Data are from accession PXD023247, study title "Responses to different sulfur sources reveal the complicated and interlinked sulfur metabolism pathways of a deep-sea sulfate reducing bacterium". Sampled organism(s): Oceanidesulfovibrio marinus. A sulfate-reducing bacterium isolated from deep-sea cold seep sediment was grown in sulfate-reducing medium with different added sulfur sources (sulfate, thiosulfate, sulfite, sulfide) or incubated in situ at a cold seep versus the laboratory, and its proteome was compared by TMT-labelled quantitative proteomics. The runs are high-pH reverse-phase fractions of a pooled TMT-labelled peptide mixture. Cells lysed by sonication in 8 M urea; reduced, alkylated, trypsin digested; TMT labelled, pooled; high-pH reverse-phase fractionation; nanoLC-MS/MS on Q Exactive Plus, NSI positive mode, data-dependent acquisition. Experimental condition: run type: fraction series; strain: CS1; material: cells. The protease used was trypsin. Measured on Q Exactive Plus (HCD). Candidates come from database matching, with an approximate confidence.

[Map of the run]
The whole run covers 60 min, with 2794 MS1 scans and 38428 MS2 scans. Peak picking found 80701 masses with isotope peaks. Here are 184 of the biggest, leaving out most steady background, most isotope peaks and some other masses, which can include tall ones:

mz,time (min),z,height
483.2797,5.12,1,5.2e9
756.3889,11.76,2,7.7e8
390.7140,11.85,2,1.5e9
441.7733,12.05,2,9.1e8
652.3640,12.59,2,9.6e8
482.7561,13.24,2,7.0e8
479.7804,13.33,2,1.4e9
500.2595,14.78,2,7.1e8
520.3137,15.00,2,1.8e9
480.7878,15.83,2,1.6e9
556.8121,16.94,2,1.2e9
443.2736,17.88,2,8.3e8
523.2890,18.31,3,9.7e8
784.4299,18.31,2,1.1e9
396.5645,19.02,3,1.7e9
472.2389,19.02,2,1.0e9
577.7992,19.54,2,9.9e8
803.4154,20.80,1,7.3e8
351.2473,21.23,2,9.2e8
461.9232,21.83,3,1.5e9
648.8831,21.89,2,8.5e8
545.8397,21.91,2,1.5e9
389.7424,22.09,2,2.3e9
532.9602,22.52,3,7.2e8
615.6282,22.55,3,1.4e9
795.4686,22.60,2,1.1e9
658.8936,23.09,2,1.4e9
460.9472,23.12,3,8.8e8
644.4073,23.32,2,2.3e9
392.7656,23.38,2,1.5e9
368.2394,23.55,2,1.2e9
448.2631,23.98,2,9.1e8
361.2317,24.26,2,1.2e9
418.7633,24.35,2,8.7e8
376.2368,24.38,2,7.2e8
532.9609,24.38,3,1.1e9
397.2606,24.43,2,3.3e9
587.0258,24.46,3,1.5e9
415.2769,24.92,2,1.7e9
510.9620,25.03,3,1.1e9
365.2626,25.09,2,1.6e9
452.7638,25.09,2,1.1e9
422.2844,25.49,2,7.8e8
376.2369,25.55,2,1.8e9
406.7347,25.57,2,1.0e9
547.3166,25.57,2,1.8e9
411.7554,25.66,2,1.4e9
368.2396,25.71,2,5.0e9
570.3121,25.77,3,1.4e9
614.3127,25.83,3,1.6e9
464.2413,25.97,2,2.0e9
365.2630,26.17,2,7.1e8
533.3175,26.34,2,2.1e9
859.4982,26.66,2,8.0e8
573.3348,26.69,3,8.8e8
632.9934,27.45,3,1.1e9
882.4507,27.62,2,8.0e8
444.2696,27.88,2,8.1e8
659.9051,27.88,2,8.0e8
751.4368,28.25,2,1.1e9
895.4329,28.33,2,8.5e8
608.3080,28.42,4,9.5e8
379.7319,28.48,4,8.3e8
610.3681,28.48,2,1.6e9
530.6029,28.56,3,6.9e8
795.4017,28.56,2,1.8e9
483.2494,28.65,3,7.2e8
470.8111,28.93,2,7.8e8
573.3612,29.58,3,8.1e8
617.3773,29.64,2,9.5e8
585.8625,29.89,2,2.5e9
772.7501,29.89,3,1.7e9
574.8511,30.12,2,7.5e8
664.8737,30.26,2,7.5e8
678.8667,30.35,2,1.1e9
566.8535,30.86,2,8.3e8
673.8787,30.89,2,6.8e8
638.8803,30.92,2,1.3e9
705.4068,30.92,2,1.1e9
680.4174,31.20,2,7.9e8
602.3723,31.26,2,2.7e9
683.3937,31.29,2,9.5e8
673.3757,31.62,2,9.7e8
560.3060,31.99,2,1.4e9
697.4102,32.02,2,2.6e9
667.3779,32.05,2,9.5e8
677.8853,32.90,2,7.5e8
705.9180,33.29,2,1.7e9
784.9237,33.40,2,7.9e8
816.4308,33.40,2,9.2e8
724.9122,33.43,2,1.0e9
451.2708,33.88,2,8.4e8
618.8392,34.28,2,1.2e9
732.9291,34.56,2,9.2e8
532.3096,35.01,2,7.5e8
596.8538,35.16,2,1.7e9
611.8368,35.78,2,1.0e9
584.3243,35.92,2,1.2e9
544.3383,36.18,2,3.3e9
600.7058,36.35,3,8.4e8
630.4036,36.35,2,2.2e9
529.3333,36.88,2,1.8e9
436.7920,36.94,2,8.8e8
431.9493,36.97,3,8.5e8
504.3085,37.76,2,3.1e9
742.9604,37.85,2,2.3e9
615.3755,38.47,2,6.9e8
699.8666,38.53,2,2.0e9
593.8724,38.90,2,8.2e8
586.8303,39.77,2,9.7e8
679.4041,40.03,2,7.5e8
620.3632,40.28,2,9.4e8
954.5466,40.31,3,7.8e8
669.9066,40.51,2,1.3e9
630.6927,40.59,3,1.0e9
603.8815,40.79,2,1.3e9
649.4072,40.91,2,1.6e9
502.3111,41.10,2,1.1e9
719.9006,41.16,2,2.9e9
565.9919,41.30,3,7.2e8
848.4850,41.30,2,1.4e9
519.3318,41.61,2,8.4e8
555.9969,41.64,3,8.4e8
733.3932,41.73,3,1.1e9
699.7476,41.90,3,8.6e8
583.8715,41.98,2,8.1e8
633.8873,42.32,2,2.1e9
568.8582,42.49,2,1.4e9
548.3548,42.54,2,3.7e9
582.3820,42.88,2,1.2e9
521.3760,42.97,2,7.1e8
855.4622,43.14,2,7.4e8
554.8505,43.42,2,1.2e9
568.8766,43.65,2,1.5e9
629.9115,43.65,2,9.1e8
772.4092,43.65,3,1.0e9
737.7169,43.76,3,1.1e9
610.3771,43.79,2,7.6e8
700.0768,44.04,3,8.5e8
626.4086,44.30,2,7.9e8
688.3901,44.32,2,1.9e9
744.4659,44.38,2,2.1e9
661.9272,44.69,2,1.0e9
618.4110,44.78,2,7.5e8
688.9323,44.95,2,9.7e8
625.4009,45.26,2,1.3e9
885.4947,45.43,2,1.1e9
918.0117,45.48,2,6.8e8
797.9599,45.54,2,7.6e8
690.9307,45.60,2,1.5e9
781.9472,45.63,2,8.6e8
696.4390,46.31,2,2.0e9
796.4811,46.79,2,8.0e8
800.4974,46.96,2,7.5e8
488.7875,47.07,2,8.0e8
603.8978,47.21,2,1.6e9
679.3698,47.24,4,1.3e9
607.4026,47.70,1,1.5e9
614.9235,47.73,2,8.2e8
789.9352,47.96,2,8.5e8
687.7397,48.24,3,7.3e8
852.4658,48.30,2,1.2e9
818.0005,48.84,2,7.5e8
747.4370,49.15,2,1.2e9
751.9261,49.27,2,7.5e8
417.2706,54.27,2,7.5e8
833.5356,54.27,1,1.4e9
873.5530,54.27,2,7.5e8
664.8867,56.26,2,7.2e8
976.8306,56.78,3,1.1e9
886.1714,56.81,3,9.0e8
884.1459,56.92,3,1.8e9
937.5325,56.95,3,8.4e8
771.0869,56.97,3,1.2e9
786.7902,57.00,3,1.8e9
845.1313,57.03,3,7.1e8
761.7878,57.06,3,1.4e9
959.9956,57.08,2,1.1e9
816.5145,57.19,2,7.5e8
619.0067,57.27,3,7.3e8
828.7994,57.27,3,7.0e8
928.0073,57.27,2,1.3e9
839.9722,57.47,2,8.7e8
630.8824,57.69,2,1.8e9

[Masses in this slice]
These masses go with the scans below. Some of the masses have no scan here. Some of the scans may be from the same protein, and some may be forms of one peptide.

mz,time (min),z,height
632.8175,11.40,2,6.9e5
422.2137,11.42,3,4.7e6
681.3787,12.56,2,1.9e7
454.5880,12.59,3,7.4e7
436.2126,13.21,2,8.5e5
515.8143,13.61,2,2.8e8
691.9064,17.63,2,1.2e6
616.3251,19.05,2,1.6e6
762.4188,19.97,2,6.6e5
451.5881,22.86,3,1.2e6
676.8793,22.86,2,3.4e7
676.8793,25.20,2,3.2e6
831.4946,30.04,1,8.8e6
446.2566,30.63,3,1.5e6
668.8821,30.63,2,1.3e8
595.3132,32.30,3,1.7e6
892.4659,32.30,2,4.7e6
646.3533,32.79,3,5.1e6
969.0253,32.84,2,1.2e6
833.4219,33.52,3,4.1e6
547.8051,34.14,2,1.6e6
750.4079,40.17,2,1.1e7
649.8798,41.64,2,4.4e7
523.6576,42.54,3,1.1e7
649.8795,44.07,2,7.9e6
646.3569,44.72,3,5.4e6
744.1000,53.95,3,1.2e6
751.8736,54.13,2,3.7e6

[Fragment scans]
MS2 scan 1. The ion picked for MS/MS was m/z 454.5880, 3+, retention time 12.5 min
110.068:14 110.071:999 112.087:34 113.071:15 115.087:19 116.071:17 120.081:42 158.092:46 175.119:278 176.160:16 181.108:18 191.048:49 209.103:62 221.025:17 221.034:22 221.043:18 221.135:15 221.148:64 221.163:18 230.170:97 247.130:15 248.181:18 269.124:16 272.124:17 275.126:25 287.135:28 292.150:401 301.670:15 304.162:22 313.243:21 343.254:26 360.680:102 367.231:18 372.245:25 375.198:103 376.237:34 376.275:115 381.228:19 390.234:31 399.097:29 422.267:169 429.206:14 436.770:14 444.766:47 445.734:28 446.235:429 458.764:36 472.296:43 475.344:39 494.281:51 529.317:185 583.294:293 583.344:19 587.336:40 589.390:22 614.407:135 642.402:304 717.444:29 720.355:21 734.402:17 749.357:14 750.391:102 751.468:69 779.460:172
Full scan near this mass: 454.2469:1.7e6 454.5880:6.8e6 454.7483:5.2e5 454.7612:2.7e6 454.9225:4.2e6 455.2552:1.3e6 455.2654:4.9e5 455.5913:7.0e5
Identified fragments: H immonium (110.071), y4 (446.235), y5(2+) (292.150), b4 (642.402), y5 (583.294), y1 (175.119), b3 (529.317), b5 (779.460), a4 (614.407), y3 (375.198), y6(2+) (360.680), whole tag (230.170), a5 (751.468), HA internal (209.103), b7(2+) (494.281), y1-NH3 (158.092), b2 (472.296), b6(2+) (458.764), R-NH3 immonium (112.087), b5(2+) (390.234), y2-NH3 (287.135), y8(2+) (445.734), b1 (343.254), HH internal (275.126), y2 (304.162), y6 (720.355), b5-H2O(2+) (381.228), HA-CO internal (181.108), AAE internal (272.124), HH-CO internal (247.130), y4-NH3 (429.206)
Suggested sequence: [TMT6plex]-LEGLHHAAER
Certainty: 0.99
Protein: HAMP domain-containing protein (E8L03_16170, A0ABX6NJH4)

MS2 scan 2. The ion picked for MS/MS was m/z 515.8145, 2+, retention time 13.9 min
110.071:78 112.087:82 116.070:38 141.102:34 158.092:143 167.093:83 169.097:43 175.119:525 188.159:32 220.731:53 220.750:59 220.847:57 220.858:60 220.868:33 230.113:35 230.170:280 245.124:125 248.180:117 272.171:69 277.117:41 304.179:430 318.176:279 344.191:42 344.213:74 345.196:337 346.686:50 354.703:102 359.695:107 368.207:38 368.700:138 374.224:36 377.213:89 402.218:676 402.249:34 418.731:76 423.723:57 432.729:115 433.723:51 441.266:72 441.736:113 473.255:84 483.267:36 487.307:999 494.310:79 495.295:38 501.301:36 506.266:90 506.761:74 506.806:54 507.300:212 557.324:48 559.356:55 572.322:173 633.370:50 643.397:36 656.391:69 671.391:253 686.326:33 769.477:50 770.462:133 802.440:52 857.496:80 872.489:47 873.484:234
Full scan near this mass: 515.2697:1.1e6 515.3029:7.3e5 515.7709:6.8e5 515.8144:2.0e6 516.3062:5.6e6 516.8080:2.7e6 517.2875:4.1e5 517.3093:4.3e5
Identified fragments: y1 (175.119), whole tag (230.170), parent-NH3(2+) (507.300), y1-NH3 (158.092), y2-NH3 (245.124), R-NH3 immonium (112.087), b5 (656.391), parent-H2O(2+) (506.806), b6 (769.477), b4 (557.324)
Suggested sequence: [TMT6plex]-AQAGVISR
Certainty: 0.65
Protein: HAMP domain-containing protein (E8L03_16170, A0ABX6NJH4), if the peptide is right
Probably mixed in: [TMT6plex]-GGEVVVSR, charge 2, m/z 516.31; its peaks: b2 (344.213), b3 (473.255), y5 (559.356), b4 (572.322), b5 (671.391), b6 (770.462), b7 (857.496)

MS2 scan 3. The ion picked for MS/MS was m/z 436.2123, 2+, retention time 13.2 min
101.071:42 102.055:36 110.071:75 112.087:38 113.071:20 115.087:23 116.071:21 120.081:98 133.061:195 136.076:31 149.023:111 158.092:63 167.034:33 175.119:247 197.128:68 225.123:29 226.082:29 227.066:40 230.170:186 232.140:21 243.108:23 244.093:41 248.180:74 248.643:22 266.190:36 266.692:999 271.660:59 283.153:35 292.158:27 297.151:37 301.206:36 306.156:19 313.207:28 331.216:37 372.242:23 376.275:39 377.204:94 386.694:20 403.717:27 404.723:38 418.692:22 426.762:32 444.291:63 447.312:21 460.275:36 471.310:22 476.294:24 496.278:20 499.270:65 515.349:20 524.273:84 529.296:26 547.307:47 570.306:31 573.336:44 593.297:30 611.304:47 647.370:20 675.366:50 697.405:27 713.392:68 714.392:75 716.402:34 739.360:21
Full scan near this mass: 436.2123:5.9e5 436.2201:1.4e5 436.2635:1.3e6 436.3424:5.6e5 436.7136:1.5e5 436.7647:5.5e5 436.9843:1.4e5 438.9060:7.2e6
Identified fragments: no ion series assigned
Suggested sequence: no confident match

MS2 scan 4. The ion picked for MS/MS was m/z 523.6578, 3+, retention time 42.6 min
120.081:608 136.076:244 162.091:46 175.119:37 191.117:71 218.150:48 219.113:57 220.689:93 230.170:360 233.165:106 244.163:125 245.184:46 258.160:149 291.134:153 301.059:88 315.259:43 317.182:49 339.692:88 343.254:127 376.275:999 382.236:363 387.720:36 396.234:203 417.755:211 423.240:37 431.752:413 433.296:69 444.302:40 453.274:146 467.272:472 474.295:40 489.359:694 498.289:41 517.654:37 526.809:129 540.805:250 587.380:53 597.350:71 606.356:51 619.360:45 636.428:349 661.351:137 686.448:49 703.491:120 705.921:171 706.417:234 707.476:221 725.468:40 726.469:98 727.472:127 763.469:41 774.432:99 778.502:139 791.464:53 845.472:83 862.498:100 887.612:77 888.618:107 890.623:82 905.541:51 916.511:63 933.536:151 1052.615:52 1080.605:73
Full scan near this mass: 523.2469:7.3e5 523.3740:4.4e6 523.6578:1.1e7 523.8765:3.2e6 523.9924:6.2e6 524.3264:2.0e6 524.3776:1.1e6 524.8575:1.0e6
Identified fragments: y1 (376.275), y2 (489.359), F immonium (120.081), b6(2+) (467.272), b5(2+) (431.752), whole tag (230.170), y3 (636.428), b7(2+) (540.805), Y immonium (136.076), b4(2+) (396.234), b6 (933.536), b2(2+) (258.160), y5 (778.502), b3-NH3 (661.351), b5 (862.498), b4-NH3 (774.432), b3(2+) (339.692), b5-NH3 (845.472), b7 (1080.605), AF-CO internal (191.117), b8(2+) (597.350), b6-NH3 (916.511), AF internal (219.113), b4 (791.464), a7 (1052.615), a6 (905.541), y2(2+) (245.184), b2-NH3 (498.289), a4 (763.469), b5-NH3(2+) (423.240), parent-H2O(3+) (517.654), b4-NH3(2+) (387.720)
Suggested sequence: [TMT6plex]-REYLAAFLK[TMT6plex]
Certainty: 0.99
Protein: HAMP domain-containing protein (E8L03_16170, A0ABX6NJH4)

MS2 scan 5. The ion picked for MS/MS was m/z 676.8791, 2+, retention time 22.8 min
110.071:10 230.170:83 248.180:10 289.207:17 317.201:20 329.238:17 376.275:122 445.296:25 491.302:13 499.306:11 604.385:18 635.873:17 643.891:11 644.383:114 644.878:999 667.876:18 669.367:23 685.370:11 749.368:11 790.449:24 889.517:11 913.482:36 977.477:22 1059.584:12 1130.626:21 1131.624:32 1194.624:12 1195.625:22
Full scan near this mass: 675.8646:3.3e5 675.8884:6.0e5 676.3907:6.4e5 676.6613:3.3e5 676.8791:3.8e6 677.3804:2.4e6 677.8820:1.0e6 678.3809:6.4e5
Identified fragments: parent-CH4SO(2+) (644.878), y1 (376.275), whole tag (230.170), b7-CH4SO (913.482), y5 (790.449), b7 (977.477), b1 (317.201), y3 (604.385), parent-H2O(2+) (667.876), a1 (289.207), y2 (491.302), y6 (889.517), b5 (749.368), b5-CH4SO (685.370), b3-CH4SO (499.306)
Suggested sequence: [TMT6plex]-SM[Oxidation]VGELDK[TMT6plex]
Certainty: 0.99
Protein: HAMP domain-containing protein (E8L03_16170, A0ABX6NJH4)

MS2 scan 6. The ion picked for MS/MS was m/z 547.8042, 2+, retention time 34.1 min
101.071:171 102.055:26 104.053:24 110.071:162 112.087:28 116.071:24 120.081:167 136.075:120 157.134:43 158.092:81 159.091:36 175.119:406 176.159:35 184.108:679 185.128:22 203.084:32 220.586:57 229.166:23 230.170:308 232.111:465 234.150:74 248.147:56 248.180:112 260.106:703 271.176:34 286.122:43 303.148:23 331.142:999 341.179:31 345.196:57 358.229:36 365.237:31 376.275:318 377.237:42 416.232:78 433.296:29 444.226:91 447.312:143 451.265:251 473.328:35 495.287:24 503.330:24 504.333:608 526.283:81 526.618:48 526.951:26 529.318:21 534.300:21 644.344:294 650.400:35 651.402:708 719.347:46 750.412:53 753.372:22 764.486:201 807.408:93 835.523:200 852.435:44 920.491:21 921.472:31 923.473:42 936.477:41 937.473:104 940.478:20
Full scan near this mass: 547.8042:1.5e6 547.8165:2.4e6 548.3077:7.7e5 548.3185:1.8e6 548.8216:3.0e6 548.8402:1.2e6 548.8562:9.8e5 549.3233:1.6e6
Identified fragments: y1 (175.119), whole tag (230.170), b4 (644.344), y3 (451.265), Y immonium (136.075), b5 (807.408), y1-NH3 (158.092), b2 (416.232), b1 (345.196), y6 (750.412), y2-NH3 (271.176), R-NH3 immonium (112.087), b6 (920.491), b3 (529.318)
Suggested sequence: [TMT6plex]-DALDYLR
Certainty: 0.99
Protein: Na-K-Cl cotransporter (E8L03_18625, A0ABX6NL58)

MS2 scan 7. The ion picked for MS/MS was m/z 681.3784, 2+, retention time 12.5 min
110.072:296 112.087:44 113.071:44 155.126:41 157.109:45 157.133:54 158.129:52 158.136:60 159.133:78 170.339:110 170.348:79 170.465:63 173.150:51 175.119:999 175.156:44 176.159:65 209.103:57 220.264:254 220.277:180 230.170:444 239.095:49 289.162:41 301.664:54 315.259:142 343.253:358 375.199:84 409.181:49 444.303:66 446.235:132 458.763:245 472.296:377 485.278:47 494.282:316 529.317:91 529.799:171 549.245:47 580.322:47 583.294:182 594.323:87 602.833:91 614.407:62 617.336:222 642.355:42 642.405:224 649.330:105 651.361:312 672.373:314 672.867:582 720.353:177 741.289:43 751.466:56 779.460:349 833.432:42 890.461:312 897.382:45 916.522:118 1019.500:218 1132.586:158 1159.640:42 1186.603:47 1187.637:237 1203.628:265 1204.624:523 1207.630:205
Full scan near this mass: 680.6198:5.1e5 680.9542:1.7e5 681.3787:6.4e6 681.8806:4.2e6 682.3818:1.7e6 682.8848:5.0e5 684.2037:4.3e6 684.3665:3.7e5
Same neutral mass as scan 1, in a different charge state and at about the same time. The peaks in common include scan 1's b5, b6(2+), b7(2+), y1, y3, y4, y5 and y6.
Identified fragments: y1 (175.119), parent-NH3(2+) (672.867), whole tag (230.170), b2 (472.296), b1 (343.253), b5 (779.460), b7(2+) (494.282), parent-H2O(2+) (672.373), y8 (890.461), H immonium (110.072), b6(2+) (458.763), b9 (1187.637), b4 (642.405), y9 (1019.500), y5 (583.294), y6 (720.353), b8(2+) (529.799), a1 (315.259), y4 (446.235), b6 (916.522), b3 (529.317), b9(2+) (594.323), y3 (375.199), a2 (444.303), a4 (614.407), HA internal (209.103), a5 (751.466), HAAE internal (409.181), b7-H2O(2+) (485.278), y1-H2O (157.109), R-NH3 immonium (112.087), a9 (1159.640), y7 (833.432)
Suggested sequence: [TMT6plex]-LEGLHHAAER
Certainty: 0.99
Protein: HAMP domain-containing protein (E8L03_16170, A0ABX6NJH4)

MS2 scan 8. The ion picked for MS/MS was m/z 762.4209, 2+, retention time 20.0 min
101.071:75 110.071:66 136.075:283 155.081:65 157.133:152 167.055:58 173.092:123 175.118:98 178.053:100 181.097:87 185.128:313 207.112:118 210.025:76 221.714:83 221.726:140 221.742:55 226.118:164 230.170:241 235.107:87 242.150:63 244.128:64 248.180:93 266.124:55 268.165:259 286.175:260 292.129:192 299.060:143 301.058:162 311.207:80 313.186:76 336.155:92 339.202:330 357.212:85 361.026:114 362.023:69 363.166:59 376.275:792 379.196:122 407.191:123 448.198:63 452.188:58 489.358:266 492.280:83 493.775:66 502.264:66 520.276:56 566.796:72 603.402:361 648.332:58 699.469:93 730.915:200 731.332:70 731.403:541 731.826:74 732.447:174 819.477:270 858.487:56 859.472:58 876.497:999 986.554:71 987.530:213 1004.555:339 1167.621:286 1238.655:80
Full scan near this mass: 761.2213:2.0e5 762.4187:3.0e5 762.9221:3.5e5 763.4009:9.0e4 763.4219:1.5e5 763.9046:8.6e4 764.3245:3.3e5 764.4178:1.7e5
Identified fragments: y6 (876.497), y1 (376.275), y3 (603.402), y7 (1004.555), b4-H2O (339.202), b2 (185.128), y8 (1167.621), Y immonium (136.075), y5 (819.477), y2 (489.358), b3 (286.175), b3-H2O (268.165), whole tag (230.170), y7-NH3 (987.530), YQ internal (292.129), y4 (732.447), ATA-H2O internal (226.118), a2 (157.133), AT internal (173.092), ATAY internal (407.191), AY-CO internal (207.112), TAY internal (336.155), AY internal (235.107), b4 (357.212), a5 (492.280), y9 (1238.655), Q immonium (101.071), y7-H2O (986.554), b5-H2O (502.264), y7-H2O(2+) (493.775), AT-H2O internal (155.081), ATA internal (244.128), AYQ internal (363.166), b6 (648.332), y6-NH3 (859.472), y6-H2O (858.487), b5 (520.276)
Suggested sequence: IATAYQGSENIK[TMT6plex]
Certainty: 0.99
Protein: HAMP domain-containing protein (E8L03_16170, A0ABX6NJH4)

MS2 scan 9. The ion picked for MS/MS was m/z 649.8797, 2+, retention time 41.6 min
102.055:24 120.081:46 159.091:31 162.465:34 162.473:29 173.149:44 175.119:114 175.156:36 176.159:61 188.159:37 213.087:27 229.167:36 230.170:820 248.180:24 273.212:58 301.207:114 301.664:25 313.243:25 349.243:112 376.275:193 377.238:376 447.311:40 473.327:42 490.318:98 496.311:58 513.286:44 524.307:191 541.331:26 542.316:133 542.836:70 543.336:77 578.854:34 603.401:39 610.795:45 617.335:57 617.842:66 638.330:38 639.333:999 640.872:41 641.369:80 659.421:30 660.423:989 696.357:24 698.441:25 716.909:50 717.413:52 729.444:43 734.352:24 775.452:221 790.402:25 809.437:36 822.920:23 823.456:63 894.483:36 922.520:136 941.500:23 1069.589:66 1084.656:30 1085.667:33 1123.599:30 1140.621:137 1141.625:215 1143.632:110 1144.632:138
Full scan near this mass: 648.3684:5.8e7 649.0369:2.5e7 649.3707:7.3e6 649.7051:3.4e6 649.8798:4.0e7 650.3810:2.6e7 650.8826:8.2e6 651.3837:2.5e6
Identified fragments: b3 (639.333), y4 (660.423), whole tag (230.170), b1 (377.238), y5 (775.452), y1 (376.275), b2 (524.307), y6 (922.520), a1 (349.243), y2 (490.318), parent-NH3(2+) (641.369), a2 (496.311), F immonium (120.081), parent-H2O(2+) (640.872), y3 (603.401), b5 (809.437), b4 (696.357)
Suggested sequence: [TMT6plex]-FFN[Deamidated]GLNK[TMT6plex]
Certainty: 0.99
Protein: Na(+)/H(+) antiporter subunit D (E8L03_01100, A0ABX6NBI7)

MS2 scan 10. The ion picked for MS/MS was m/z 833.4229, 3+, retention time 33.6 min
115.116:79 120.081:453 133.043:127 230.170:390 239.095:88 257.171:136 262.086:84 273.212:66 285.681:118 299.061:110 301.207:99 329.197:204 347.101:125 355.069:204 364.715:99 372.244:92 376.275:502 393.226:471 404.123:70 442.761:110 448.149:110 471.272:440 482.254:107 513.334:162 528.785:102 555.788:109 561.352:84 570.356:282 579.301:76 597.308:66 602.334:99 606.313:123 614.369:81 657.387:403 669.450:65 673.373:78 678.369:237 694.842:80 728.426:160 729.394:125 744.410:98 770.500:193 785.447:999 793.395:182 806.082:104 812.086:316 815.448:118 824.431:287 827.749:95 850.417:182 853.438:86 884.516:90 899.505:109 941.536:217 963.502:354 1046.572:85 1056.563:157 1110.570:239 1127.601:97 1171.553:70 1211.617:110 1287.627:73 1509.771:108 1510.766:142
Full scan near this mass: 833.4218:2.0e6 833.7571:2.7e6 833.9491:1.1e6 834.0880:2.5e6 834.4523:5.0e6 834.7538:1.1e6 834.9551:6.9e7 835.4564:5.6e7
Identified fragments: y6 (785.447), y1 (376.275), y6(2+) (393.226), F immonium (120.081), y8(2+) (471.272), y4 (657.387), whole tag (230.170), y3 (570.356), y10-NH3 (1110.570), b4 (678.369), y8 (941.536), y4(2+) (329.197), y2 (513.334), y5 (728.426), y9 (1056.563), y2(2+) (257.171), C(cam) immonium (133.043), C[Carbamidomethyl]AD internal (347.101), y3(2+) (285.681), y7(2+) (442.761), TC[Carbamidomethyl]AD internal (448.149), y10-NH3(2+) (555.788), y9(2+) (528.785), y5(2+) (364.715), y10 (1127.601), y7 (884.516), TC[Carbamidomethyl] internal (262.086), b4-CH4SO (614.369), y12(2+) (694.842), b3 (579.301), y11 (1287.627), C[Carbamidomethyl]ADG internal (404.123)
Suggested sequence: [TMT6plex]-M[Oxidation]TTVNGLFTC[Carbamidomethyl]ADGVGASGHK[TMT6plex] picked at isotope +1
Certainty: 0.90
Protein: Adenylyl-sulfate reductase subunit alpha (DQK91_00230, A0A6P1ZPA3)

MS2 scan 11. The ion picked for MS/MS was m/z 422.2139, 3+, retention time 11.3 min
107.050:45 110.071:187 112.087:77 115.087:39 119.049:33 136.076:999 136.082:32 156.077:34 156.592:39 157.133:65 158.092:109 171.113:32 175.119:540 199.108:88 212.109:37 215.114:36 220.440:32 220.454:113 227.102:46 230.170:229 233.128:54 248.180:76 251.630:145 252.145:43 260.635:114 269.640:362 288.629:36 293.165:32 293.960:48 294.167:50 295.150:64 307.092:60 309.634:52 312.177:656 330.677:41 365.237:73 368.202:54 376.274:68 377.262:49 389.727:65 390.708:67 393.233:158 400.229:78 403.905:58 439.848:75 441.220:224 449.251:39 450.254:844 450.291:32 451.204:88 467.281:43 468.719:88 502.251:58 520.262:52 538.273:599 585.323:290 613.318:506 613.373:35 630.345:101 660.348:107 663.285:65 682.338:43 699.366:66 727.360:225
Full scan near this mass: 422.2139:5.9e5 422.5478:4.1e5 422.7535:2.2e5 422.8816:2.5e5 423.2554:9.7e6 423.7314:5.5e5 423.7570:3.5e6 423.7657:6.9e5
Identified fragments: Y immonium (136.076), b2 (450.254), y2 (312.177), y4 (538.273), y1 (175.119), b3 (613.318), y4(2+) (269.640), a3 (585.323), whole tag (230.170), b4 (727.360), y3 (441.220), H immonium (110.071), b1 (393.233), y4-H2O(2+) (260.635), y1-NH3 (158.092), PE-CO internal (199.108), R-NH3 immonium (112.087), a1 (365.237), a4 (699.366), y2-NH3 (295.150), y4-H2O (520.262), y2-H2O (294.167), PE internal (227.102), y2(2+) (156.592), y3-H2O(2+) (212.109)
Suggested sequence: [TMT6plex]-YGYNPEHR
Certainty: 0.99
Protein: ABC transporter ATP-binding protein (DQK91_09845, A0A6P1ZGQ5)

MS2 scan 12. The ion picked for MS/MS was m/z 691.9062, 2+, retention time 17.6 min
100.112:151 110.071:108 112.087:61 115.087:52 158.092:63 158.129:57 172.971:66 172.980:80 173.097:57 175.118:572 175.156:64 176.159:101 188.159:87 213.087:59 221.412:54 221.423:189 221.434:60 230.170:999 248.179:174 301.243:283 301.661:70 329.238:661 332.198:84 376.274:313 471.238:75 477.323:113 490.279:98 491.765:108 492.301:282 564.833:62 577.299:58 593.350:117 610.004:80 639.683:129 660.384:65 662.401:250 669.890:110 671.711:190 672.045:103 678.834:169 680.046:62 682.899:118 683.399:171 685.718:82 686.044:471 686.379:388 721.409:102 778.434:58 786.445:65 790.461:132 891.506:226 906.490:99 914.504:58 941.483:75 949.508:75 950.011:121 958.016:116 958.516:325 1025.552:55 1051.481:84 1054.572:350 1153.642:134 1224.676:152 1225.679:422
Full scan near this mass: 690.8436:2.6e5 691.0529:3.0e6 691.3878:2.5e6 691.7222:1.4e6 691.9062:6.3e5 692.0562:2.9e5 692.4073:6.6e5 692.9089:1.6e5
Identified fragments: whole tag (230.170), b1 (329.238), y7 (1054.572), y1 (376.274), a1 (301.243), b2 (492.301), y4 (662.401), y6 (891.506), parent-NH3(2+) (683.399), y5 (790.461), parent-H2O(2+) (682.899), b3 (593.350), y2 (477.323), b4 (721.409), b6 (906.490), b5 (778.434)
Suggested sequence: [TMT6plex]-VYTQGQTK[TMT6plex]
Certainty: 0.99
Protein: ABC transporter ATP-binding protein (DQK91_16870, A0A6P1ZF24)

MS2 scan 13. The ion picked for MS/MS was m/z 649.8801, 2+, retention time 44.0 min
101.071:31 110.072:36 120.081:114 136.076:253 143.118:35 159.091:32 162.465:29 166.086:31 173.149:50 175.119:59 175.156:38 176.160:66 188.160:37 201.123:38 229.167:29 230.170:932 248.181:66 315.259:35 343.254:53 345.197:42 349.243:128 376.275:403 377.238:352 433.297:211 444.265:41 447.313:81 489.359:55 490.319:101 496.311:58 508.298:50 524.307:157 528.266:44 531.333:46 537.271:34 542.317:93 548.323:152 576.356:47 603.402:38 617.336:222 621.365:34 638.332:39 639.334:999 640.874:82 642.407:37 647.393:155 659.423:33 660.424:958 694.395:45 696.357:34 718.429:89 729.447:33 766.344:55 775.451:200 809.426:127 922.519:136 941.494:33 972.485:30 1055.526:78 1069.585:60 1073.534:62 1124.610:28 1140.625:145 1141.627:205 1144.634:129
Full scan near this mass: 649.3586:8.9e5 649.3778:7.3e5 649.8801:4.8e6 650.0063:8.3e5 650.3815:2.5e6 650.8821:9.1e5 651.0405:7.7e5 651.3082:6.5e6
The same precursor as scan 9, but 2 min later. Shared peaks include scan 9's b3, b4, y1, y2, y3, y4, y5 and y6.
Identified fragments: b3 (639.334), y4 (660.424), whole tag (230.170), y1 (376.275), b1 (377.238), y5 (775.451), b2 (524.307), y6 (922.519), a1 (349.243), F immonium (120.081), y2 (490.319), parent-H2O(2+) (640.874), a2 (496.311), y3 (603.402), b4 (696.357)
Suggested sequence: [TMT6plex]-FFN[Deamidated]GLNK[TMT6plex]
Certainty: 0.99
Protein: Na(+)/H(+) antiporter subunit D (E8L03_01100, A0ABX6NBI7)

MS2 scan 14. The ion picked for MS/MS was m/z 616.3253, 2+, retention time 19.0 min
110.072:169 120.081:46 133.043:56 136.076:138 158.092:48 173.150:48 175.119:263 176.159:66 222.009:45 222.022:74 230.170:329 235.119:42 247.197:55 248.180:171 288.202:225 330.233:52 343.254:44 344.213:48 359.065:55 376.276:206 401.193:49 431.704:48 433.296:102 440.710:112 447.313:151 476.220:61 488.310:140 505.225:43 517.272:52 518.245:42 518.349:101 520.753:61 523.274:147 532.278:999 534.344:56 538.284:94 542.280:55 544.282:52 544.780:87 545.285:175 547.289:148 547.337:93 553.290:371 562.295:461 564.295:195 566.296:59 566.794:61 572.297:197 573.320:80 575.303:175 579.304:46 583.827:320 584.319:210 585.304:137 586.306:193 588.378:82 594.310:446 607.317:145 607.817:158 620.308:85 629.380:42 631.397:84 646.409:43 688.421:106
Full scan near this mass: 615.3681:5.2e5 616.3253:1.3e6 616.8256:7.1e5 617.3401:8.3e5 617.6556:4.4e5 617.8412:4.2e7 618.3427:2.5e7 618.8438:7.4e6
Identified fragments: no ion series assigned
Suggested sequence: unknown

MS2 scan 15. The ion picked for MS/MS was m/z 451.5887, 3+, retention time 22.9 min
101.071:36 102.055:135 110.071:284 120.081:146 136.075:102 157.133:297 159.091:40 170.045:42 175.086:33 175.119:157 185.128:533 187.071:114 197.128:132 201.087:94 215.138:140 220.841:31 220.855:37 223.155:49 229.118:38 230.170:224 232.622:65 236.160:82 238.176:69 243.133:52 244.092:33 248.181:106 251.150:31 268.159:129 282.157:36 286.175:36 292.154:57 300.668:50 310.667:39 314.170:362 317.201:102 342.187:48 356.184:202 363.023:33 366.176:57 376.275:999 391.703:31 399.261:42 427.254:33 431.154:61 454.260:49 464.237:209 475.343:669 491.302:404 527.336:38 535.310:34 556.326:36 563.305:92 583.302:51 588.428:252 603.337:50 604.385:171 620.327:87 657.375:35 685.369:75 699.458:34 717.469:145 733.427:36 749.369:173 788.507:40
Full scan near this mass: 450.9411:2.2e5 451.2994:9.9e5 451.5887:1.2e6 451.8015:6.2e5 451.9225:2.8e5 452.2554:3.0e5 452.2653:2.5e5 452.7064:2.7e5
The same neutral mass as scan 5, in a different charge state and at about the same time. Shared peaks include scan 5's b1, b5, y1, y2 and y3.
Identified fragments: y1 (376.275), y2 (491.302), whole tag (230.170), b2 (464.237), b5 (749.369), y3 (604.385), E immonium (102.055), b1 (317.201), b3 (563.305), b4 (620.327), b5-CH4SO (685.369), b4-CH4SO (556.326), y4 (733.427), a3 (535.310)
Suggested sequence: [TMT6plex]-SM[Oxidation]VGELDK[TMT6plex]
Certainty: 0.99
Protein: HAMP domain-containing protein (E8L03_16170, A0ABX6NJH4)

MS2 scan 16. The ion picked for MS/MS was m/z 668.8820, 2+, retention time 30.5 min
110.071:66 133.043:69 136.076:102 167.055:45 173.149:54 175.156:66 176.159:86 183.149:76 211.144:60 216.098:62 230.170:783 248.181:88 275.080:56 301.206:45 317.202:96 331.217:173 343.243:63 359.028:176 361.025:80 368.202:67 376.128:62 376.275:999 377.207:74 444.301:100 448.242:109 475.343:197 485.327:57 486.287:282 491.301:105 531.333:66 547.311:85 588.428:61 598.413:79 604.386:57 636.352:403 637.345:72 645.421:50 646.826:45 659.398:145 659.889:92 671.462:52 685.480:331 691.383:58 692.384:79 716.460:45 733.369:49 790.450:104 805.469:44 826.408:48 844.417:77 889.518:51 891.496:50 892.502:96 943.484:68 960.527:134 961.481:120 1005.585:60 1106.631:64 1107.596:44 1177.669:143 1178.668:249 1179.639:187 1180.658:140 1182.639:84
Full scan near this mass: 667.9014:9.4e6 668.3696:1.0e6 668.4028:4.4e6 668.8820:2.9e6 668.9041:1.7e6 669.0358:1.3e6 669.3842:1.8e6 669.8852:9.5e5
Against scan 5, the neutral mass is about 15.99 Da lighter. Recurring here: that scan's b1, y1, y2, y3, y5 and y6. Moved by the same mass: scan 5's b5 to 733.369, b7 to 961.481.
Identified fragments: y1 (376.275), whole tag (230.170), b7 (961.481), b2 (448.242), y2 (491.301), y5 (790.450), b1 (317.202), b3 (547.311), y3 (604.386), y6 (889.518), b5 (733.369)
Suggested sequence: [TMT6plex]-SMVGELDK[TMT6plex]
Certainty: 0.99
Protein: HAMP domain-containing protein (E8L03_16170, A0ABX6NJH4)

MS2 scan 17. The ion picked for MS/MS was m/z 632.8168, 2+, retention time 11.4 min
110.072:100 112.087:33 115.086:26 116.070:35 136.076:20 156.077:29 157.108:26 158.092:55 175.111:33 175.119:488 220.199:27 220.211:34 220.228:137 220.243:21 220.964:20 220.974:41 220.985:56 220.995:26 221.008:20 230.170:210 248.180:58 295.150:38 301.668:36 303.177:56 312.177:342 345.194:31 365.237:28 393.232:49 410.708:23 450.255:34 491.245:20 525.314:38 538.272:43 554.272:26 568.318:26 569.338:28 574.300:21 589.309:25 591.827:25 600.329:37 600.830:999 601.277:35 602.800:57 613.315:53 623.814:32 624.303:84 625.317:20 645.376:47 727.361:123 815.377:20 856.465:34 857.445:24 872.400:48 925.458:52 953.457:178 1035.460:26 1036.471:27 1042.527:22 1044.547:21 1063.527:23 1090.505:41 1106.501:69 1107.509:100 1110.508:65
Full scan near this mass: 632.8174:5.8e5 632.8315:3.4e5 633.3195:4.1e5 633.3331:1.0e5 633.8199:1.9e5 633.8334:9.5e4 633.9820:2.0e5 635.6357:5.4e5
The same neutral mass as scan 11, at another charge and at about the same time. Shared peaks include that scan's b1, b2, b3, b4, y1, y2 and y4.
Identified fragments: y1 (175.119), y2 (312.177), whole tag (230.170), b6 (953.457), b4 (727.361), H immonium (110.072), parent-NH3(2+) (624.303), y1-NH3 (158.092), b3 (613.315), a6 (925.458), b1 (393.232), y7 (872.400), y4 (538.272), b7 (1090.505), y2-NH3 (295.150), b2 (450.255), R-NH3 immonium (112.087), parent-H2O(2+) (623.814), a1 (365.237), y1-H2O (157.108), y6 (815.377), Y immonium (136.076)
Suggested sequence: [TMT6plex]-YGYNPEHR
Certainty: 0.99
Protein: ABC transporter ATP-binding protein (DQK91_09845, A0A6P1ZGQ5)

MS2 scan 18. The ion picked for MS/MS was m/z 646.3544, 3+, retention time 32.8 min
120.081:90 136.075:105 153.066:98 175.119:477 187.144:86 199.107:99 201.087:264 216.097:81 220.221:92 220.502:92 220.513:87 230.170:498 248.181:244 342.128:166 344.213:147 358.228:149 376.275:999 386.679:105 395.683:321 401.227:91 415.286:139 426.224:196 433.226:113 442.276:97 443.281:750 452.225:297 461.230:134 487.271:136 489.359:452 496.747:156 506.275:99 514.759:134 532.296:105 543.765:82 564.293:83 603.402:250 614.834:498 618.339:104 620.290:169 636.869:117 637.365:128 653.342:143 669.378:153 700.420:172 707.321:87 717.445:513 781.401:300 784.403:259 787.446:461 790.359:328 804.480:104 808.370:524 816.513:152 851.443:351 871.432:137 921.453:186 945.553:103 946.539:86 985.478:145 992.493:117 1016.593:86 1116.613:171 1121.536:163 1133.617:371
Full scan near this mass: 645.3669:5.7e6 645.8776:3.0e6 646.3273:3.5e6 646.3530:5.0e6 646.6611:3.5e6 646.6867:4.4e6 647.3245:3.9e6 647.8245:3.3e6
Identified fragments: y1 (376.275), b6 (808.370), y4 (717.445), whole tag (230.170), y2 (489.359), b6-H2O (790.359), y12-H2O(2+) (781.401), y3 (603.402), b7 (921.453), y4-NH3 (700.420), b4 (620.290), b9 (1121.536), y5 (816.513), b2 (358.228), b8 (992.493), y6 (945.553), b5 (707.321), y7 (1016.593)
Suggested sequence: [TMT6plex]-GAM[Oxidation]DSTIAEVNNLK[TMT6plex]
Certainty: 0.99
Protein: HAMP domain-containing protein (E8L03_16170, A0ABX6NJH4)
Probably mixed in: [TMT6plex]-NVPEDSNTPTFAM[Oxidation]LR, charge 3, m/z 646.33; its peaks: y1 (175.119), b2 (443.281), y4 (506.275), y5 (653.342), b4 (669.378), b5 (784.403), y7 (851.443), b6 (871.432), b7 (985.478)

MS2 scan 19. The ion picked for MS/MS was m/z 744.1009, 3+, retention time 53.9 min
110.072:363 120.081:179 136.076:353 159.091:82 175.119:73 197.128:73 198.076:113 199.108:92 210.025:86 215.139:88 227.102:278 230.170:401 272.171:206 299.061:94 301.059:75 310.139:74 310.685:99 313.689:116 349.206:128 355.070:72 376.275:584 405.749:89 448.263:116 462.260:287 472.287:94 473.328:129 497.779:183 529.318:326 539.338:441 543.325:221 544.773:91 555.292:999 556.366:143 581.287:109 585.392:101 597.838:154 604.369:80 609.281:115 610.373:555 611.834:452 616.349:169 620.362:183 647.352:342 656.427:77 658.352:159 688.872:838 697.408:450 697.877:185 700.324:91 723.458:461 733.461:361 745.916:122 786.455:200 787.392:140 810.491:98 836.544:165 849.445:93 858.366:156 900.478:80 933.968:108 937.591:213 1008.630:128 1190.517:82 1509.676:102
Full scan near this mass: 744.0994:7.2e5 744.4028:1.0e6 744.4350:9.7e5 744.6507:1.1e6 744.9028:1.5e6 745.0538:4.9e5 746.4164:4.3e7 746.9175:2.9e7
Identified fragments: b9(2+) (555.292), b12-H2O(2+) (688.872), y1 (376.275), y3 (610.373), y4 (723.458), b10(2+) (611.834), y2 (539.338), whole tag (230.170), H immonium (110.072), Y immonium (136.076), b11(2+) (647.352), b7(2+) (462.260), y6 (937.591), b6 (786.455), b12(2+) (697.877), b8(2+) (497.779), b4 (616.349), y5 (836.544), a3 (473.328), y7 (1008.630), TL internal (215.139), TL-H2O internal (197.128)
Suggested sequence: [TMT6plex]-IGTDLGHADLATLLAYK[TMT6plex]
Certainty: 0.99
Protein: Na-K-Cl cotransporter (E8L03_18625, A0ABX6NL58)

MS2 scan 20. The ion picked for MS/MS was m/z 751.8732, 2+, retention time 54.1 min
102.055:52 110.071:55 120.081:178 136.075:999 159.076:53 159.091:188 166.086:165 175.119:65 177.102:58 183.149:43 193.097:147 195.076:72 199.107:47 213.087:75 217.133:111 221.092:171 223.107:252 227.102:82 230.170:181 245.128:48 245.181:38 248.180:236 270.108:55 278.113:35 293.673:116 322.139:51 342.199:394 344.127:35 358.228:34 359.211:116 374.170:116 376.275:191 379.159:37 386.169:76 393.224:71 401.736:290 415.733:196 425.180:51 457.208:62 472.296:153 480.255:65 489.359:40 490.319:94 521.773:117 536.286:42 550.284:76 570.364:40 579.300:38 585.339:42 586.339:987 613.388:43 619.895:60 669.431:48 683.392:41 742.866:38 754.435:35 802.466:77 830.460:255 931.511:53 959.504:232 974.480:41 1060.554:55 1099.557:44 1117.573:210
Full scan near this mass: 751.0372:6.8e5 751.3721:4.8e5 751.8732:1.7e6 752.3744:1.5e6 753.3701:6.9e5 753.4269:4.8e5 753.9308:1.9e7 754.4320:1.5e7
Identified fragments: Y immonium (136.075), b3 (586.339), b5 (830.460), y2 (223.107), b6 (959.504), b8 (1117.573), whole tag (230.170), F immonium (120.081), GY internal (221.092), y1 (166.086), b2 (472.296), GY-CO internal (193.097), b1 (359.211), PFE internal (374.170), PF-CO internal (217.133), a5 (802.466), y3 (386.169), b7 (1060.554), TG internal (159.076), a6 (931.511), E immonium (102.055), y4-H2O (425.180), TGY internal (322.139), PF internal (245.128), b8-H2O (1099.557), b4 (683.392), parent-H2O(2+) (742.866), TGYG internal (379.159), GYG internal (278.113)
Suggested sequence: [TMT6plex]-EINPFETGYGF
Certainty: 0.99
Protein: HAMP domain-containing protein (E8L03_16170, A0ABX6NJH4)

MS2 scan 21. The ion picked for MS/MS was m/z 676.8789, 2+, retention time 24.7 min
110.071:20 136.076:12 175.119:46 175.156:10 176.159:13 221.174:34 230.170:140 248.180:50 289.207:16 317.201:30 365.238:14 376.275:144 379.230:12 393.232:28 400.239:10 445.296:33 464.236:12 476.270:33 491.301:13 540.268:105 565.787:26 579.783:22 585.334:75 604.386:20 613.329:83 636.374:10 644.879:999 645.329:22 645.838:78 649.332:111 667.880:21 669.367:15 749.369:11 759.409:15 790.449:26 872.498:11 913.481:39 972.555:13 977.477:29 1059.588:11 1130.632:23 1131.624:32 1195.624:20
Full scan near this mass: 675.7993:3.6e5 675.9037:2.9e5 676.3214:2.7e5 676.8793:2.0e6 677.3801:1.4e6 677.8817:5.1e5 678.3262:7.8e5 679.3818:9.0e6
The same precursor as scan 5, but 2 min later. The peaks in common include scan 5's b1, b5, b7, y1, y2, y3 and y5.
Identified fragments: parent-CH4SO(2+) (644.879), y1 (376.275), whole tag (230.170), b7-CH4SO (913.481), b1 (317.201), b7 (977.477), y5 (790.449), y3 (604.386), a1 (289.207), y7-CH4SO (972.555), y2 (491.301), b2 (464.236), b5 (749.369), y6-NH3 (872.498), b2-CH4SO (400.239)
Suggested sequence: [TMT6plex]-SM[Oxidation]VGELDK[TMT6plex]
Certainty: 0.90
Protein: HAMP domain-containing protein (E8L03_16170, A0ABX6NJH4)

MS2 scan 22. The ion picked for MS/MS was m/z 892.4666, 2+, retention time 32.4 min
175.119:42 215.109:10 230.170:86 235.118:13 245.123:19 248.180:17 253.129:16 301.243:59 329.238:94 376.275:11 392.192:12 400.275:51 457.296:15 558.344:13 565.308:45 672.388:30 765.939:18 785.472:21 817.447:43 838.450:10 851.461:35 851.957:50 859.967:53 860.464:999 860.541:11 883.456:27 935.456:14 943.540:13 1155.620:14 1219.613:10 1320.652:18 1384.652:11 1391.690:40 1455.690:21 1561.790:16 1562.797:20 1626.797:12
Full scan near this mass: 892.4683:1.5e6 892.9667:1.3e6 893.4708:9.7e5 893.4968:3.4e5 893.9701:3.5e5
Identified fragments: parent-CH4SO(2+) (860.464), b1 (329.238), whole tag (230.170), a1 (301.243), b2 (400.275), y5 (565.308), y1 (175.119), y14-CH4SO (1391.690), b5 (672.388), parent-H2O(2+) (883.456), b6 (785.472), y14 (1455.690), y2-NH3 (245.123), y13-CH4SO (1320.652), b3 (457.296), b10-CH4SO (1155.620), y9-CH4SO (935.456), b8 (943.540), b4 (558.344), y3-NH3 (392.192), y13 (1384.652), b10 (1219.613)
Suggested sequence: [TMT6plex]-VAGTNISAM[Oxidation]EGVFSR
Certainty: 0.99
Protein: HAMP domain-containing protein (E8L03_16170, A0ABX6NJH4)

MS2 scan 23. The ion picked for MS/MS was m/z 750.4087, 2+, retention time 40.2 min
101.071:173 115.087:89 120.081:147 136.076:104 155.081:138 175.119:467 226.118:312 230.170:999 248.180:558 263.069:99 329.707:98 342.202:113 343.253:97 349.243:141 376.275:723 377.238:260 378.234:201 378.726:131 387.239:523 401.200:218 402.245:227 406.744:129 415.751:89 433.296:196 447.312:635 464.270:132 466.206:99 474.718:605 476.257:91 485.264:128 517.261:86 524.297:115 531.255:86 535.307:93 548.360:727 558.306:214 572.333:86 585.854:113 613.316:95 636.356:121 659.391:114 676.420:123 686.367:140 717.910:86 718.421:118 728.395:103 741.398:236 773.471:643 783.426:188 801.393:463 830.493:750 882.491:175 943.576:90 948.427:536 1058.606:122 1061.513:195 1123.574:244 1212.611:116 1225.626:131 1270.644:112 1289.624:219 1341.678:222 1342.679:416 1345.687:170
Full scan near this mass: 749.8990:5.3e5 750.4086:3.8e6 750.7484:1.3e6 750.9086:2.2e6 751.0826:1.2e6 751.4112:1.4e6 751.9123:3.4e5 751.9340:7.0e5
Identified fragments: whole tag (230.170), y1 (175.119), b1 (377.238), y10 (1123.574), parent-H2O(2+) (741.398), y3 (402.245), b5 (783.426), b6 (882.491), F immonium (120.081), a1 (349.243), b2 (464.270), b4 (636.356), b9 (1212.611), b3 (535.307)
Suggested sequence: [TMT6plex]-FSATFVSENIR
Certainty: 0.99
Protein: histidine kinase (E8L03_15825, A0ABX6NI29)

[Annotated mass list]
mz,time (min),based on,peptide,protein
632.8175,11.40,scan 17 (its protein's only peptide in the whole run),[TMT6plex]-YGYNPEHR,ABC transporter ATP-binding protein (A0A6P1ZGQ5) (rests on one peptide)
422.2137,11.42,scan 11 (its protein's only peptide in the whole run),[TMT6plex]-YGYNPEHR,ABC transporter ATP-binding protein (A0A6P1ZGQ5) (rests on one peptide)
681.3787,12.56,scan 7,[TMT6plex]-LEGLHHAAER,HAMP domain-containing protein (A0ABX6NJH4)
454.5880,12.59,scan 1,[TMT6plex]-LEGLHHAAER,HAMP domain-containing protein (A0ABX6NJH4)
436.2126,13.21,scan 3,unknown,-
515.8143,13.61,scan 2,[TMT6plex]-AQAGVISR (uncertain),"HAMP domain-containing protein (A0ABX6NJH4), if the peptide is right"
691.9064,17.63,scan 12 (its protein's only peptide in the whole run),[TMT6plex]-VYTQGQTK[TMT6plex],ABC transporter ATP-binding protein (A0A6P1ZF24) (rests on one peptide)
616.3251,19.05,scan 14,unknown,-
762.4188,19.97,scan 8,IATAYQGSENIK[TMT6plex],HAMP domain-containing protein (A0ABX6NJH4)
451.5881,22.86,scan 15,[TMT6plex]-SM[Oxidation]VGELDK[TMT6plex],HAMP domain-containing protein (A0ABX6NJH4)
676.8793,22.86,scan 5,[TMT6plex]-SM[Oxidation]VGELDK[TMT6plex],HAMP domain-containing protein (A0ABX6NJH4)
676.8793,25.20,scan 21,[TMT6plex]-SM[Oxidation]VGELDK[TMT6plex],HAMP domain-containing protein (A0ABX6NJH4)
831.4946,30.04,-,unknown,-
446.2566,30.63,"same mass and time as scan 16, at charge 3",[TMT6plex]-SMVGELDK[TMT6plex],HAMP domain-containing protein (A0ABX6NJH4)
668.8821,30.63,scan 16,[TMT6plex]-SMVGELDK[TMT6plex],HAMP domain-containing protein (A0ABX6NJH4)
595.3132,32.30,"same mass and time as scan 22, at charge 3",[TMT6plex]-VAGTNISAM[Oxidation]EGVFSR,HAMP domain-containing protein (A0ABX6NJH4)
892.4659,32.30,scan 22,[TMT6plex]-VAGTNISAM[Oxidation]EGVFSR,HAMP domain-containing protein (A0ABX6NJH4)
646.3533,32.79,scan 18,[TMT6plex]-GAM[Oxidation]DSTIAEVNNLK[TMT6plex],HAMP domain-containing protein (A0ABX6NJH4)
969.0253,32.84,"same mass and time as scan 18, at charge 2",[TMT6plex]-GAM[Oxidation]DSTIAEVNNLK[TMT6plex],HAMP domain-containing protein (A0ABX6NJH4)
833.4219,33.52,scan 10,[TMT6plex]-M[Oxidation]TTVNGLFTC[Carbamidomethyl]ADGVGASGHK[TMT6plex] picked at isotope +1,Adenylyl-sulfate reductase subunit alpha (A0A6P1ZPA3)
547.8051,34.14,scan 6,[TMT6plex]-DALDYLR,Na-K-Cl cotransporter (A0ABX6NL58)
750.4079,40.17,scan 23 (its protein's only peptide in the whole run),[TMT6plex]-FSATFVSENIR,histidine kinase (A0ABX6NI29) (rests on one peptide)
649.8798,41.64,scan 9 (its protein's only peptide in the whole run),[TMT6plex]-FFN[Deamidated]GLNK[TMT6plex],Na(+)/H(+) antiporter subunit D (A0ABX6NBI7) (rests on one peptide)
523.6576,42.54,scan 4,[TMT6plex]-REYLAAFLK[TMT6plex],HAMP domain-containing protein (A0ABX6NJH4)
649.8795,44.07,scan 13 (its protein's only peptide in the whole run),[TMT6plex]-FFN[Deamidated]GLNK[TMT6plex],Na(+)/H(+) antiporter subunit D (A0ABX6NBI7) (rests on one peptide)
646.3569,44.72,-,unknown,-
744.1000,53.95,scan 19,[TMT6plex]-IGTDLGHADLATLLAYK[TMT6plex],Na-K-Cl cotransporter (A0ABX6NL58)
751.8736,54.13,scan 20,[TMT6plex]-EINPFETGYGF,HAMP domain-containing protein (A0ABX6NJH4)

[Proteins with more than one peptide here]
- Scans 1, 4, 5, 7, 8, 15, 16, 18, 20, 21 and 22: 7 peptides of HAMP domain-containing protein (E8L03_16170, A0ABX6NJH4). These scans cover residues 88-96, 143-154, 216-226, 382-389, 427-436, 516-529 and 608-622 of its 715 residues. Scan 2 may belong here too.
- Scans 6 and 19: 2 peptides of Na-K-Cl cotransporter (E8L03_18625, A0ABX6NL58). These scans cover residues 659-675 and 698-704 of its 777 residues.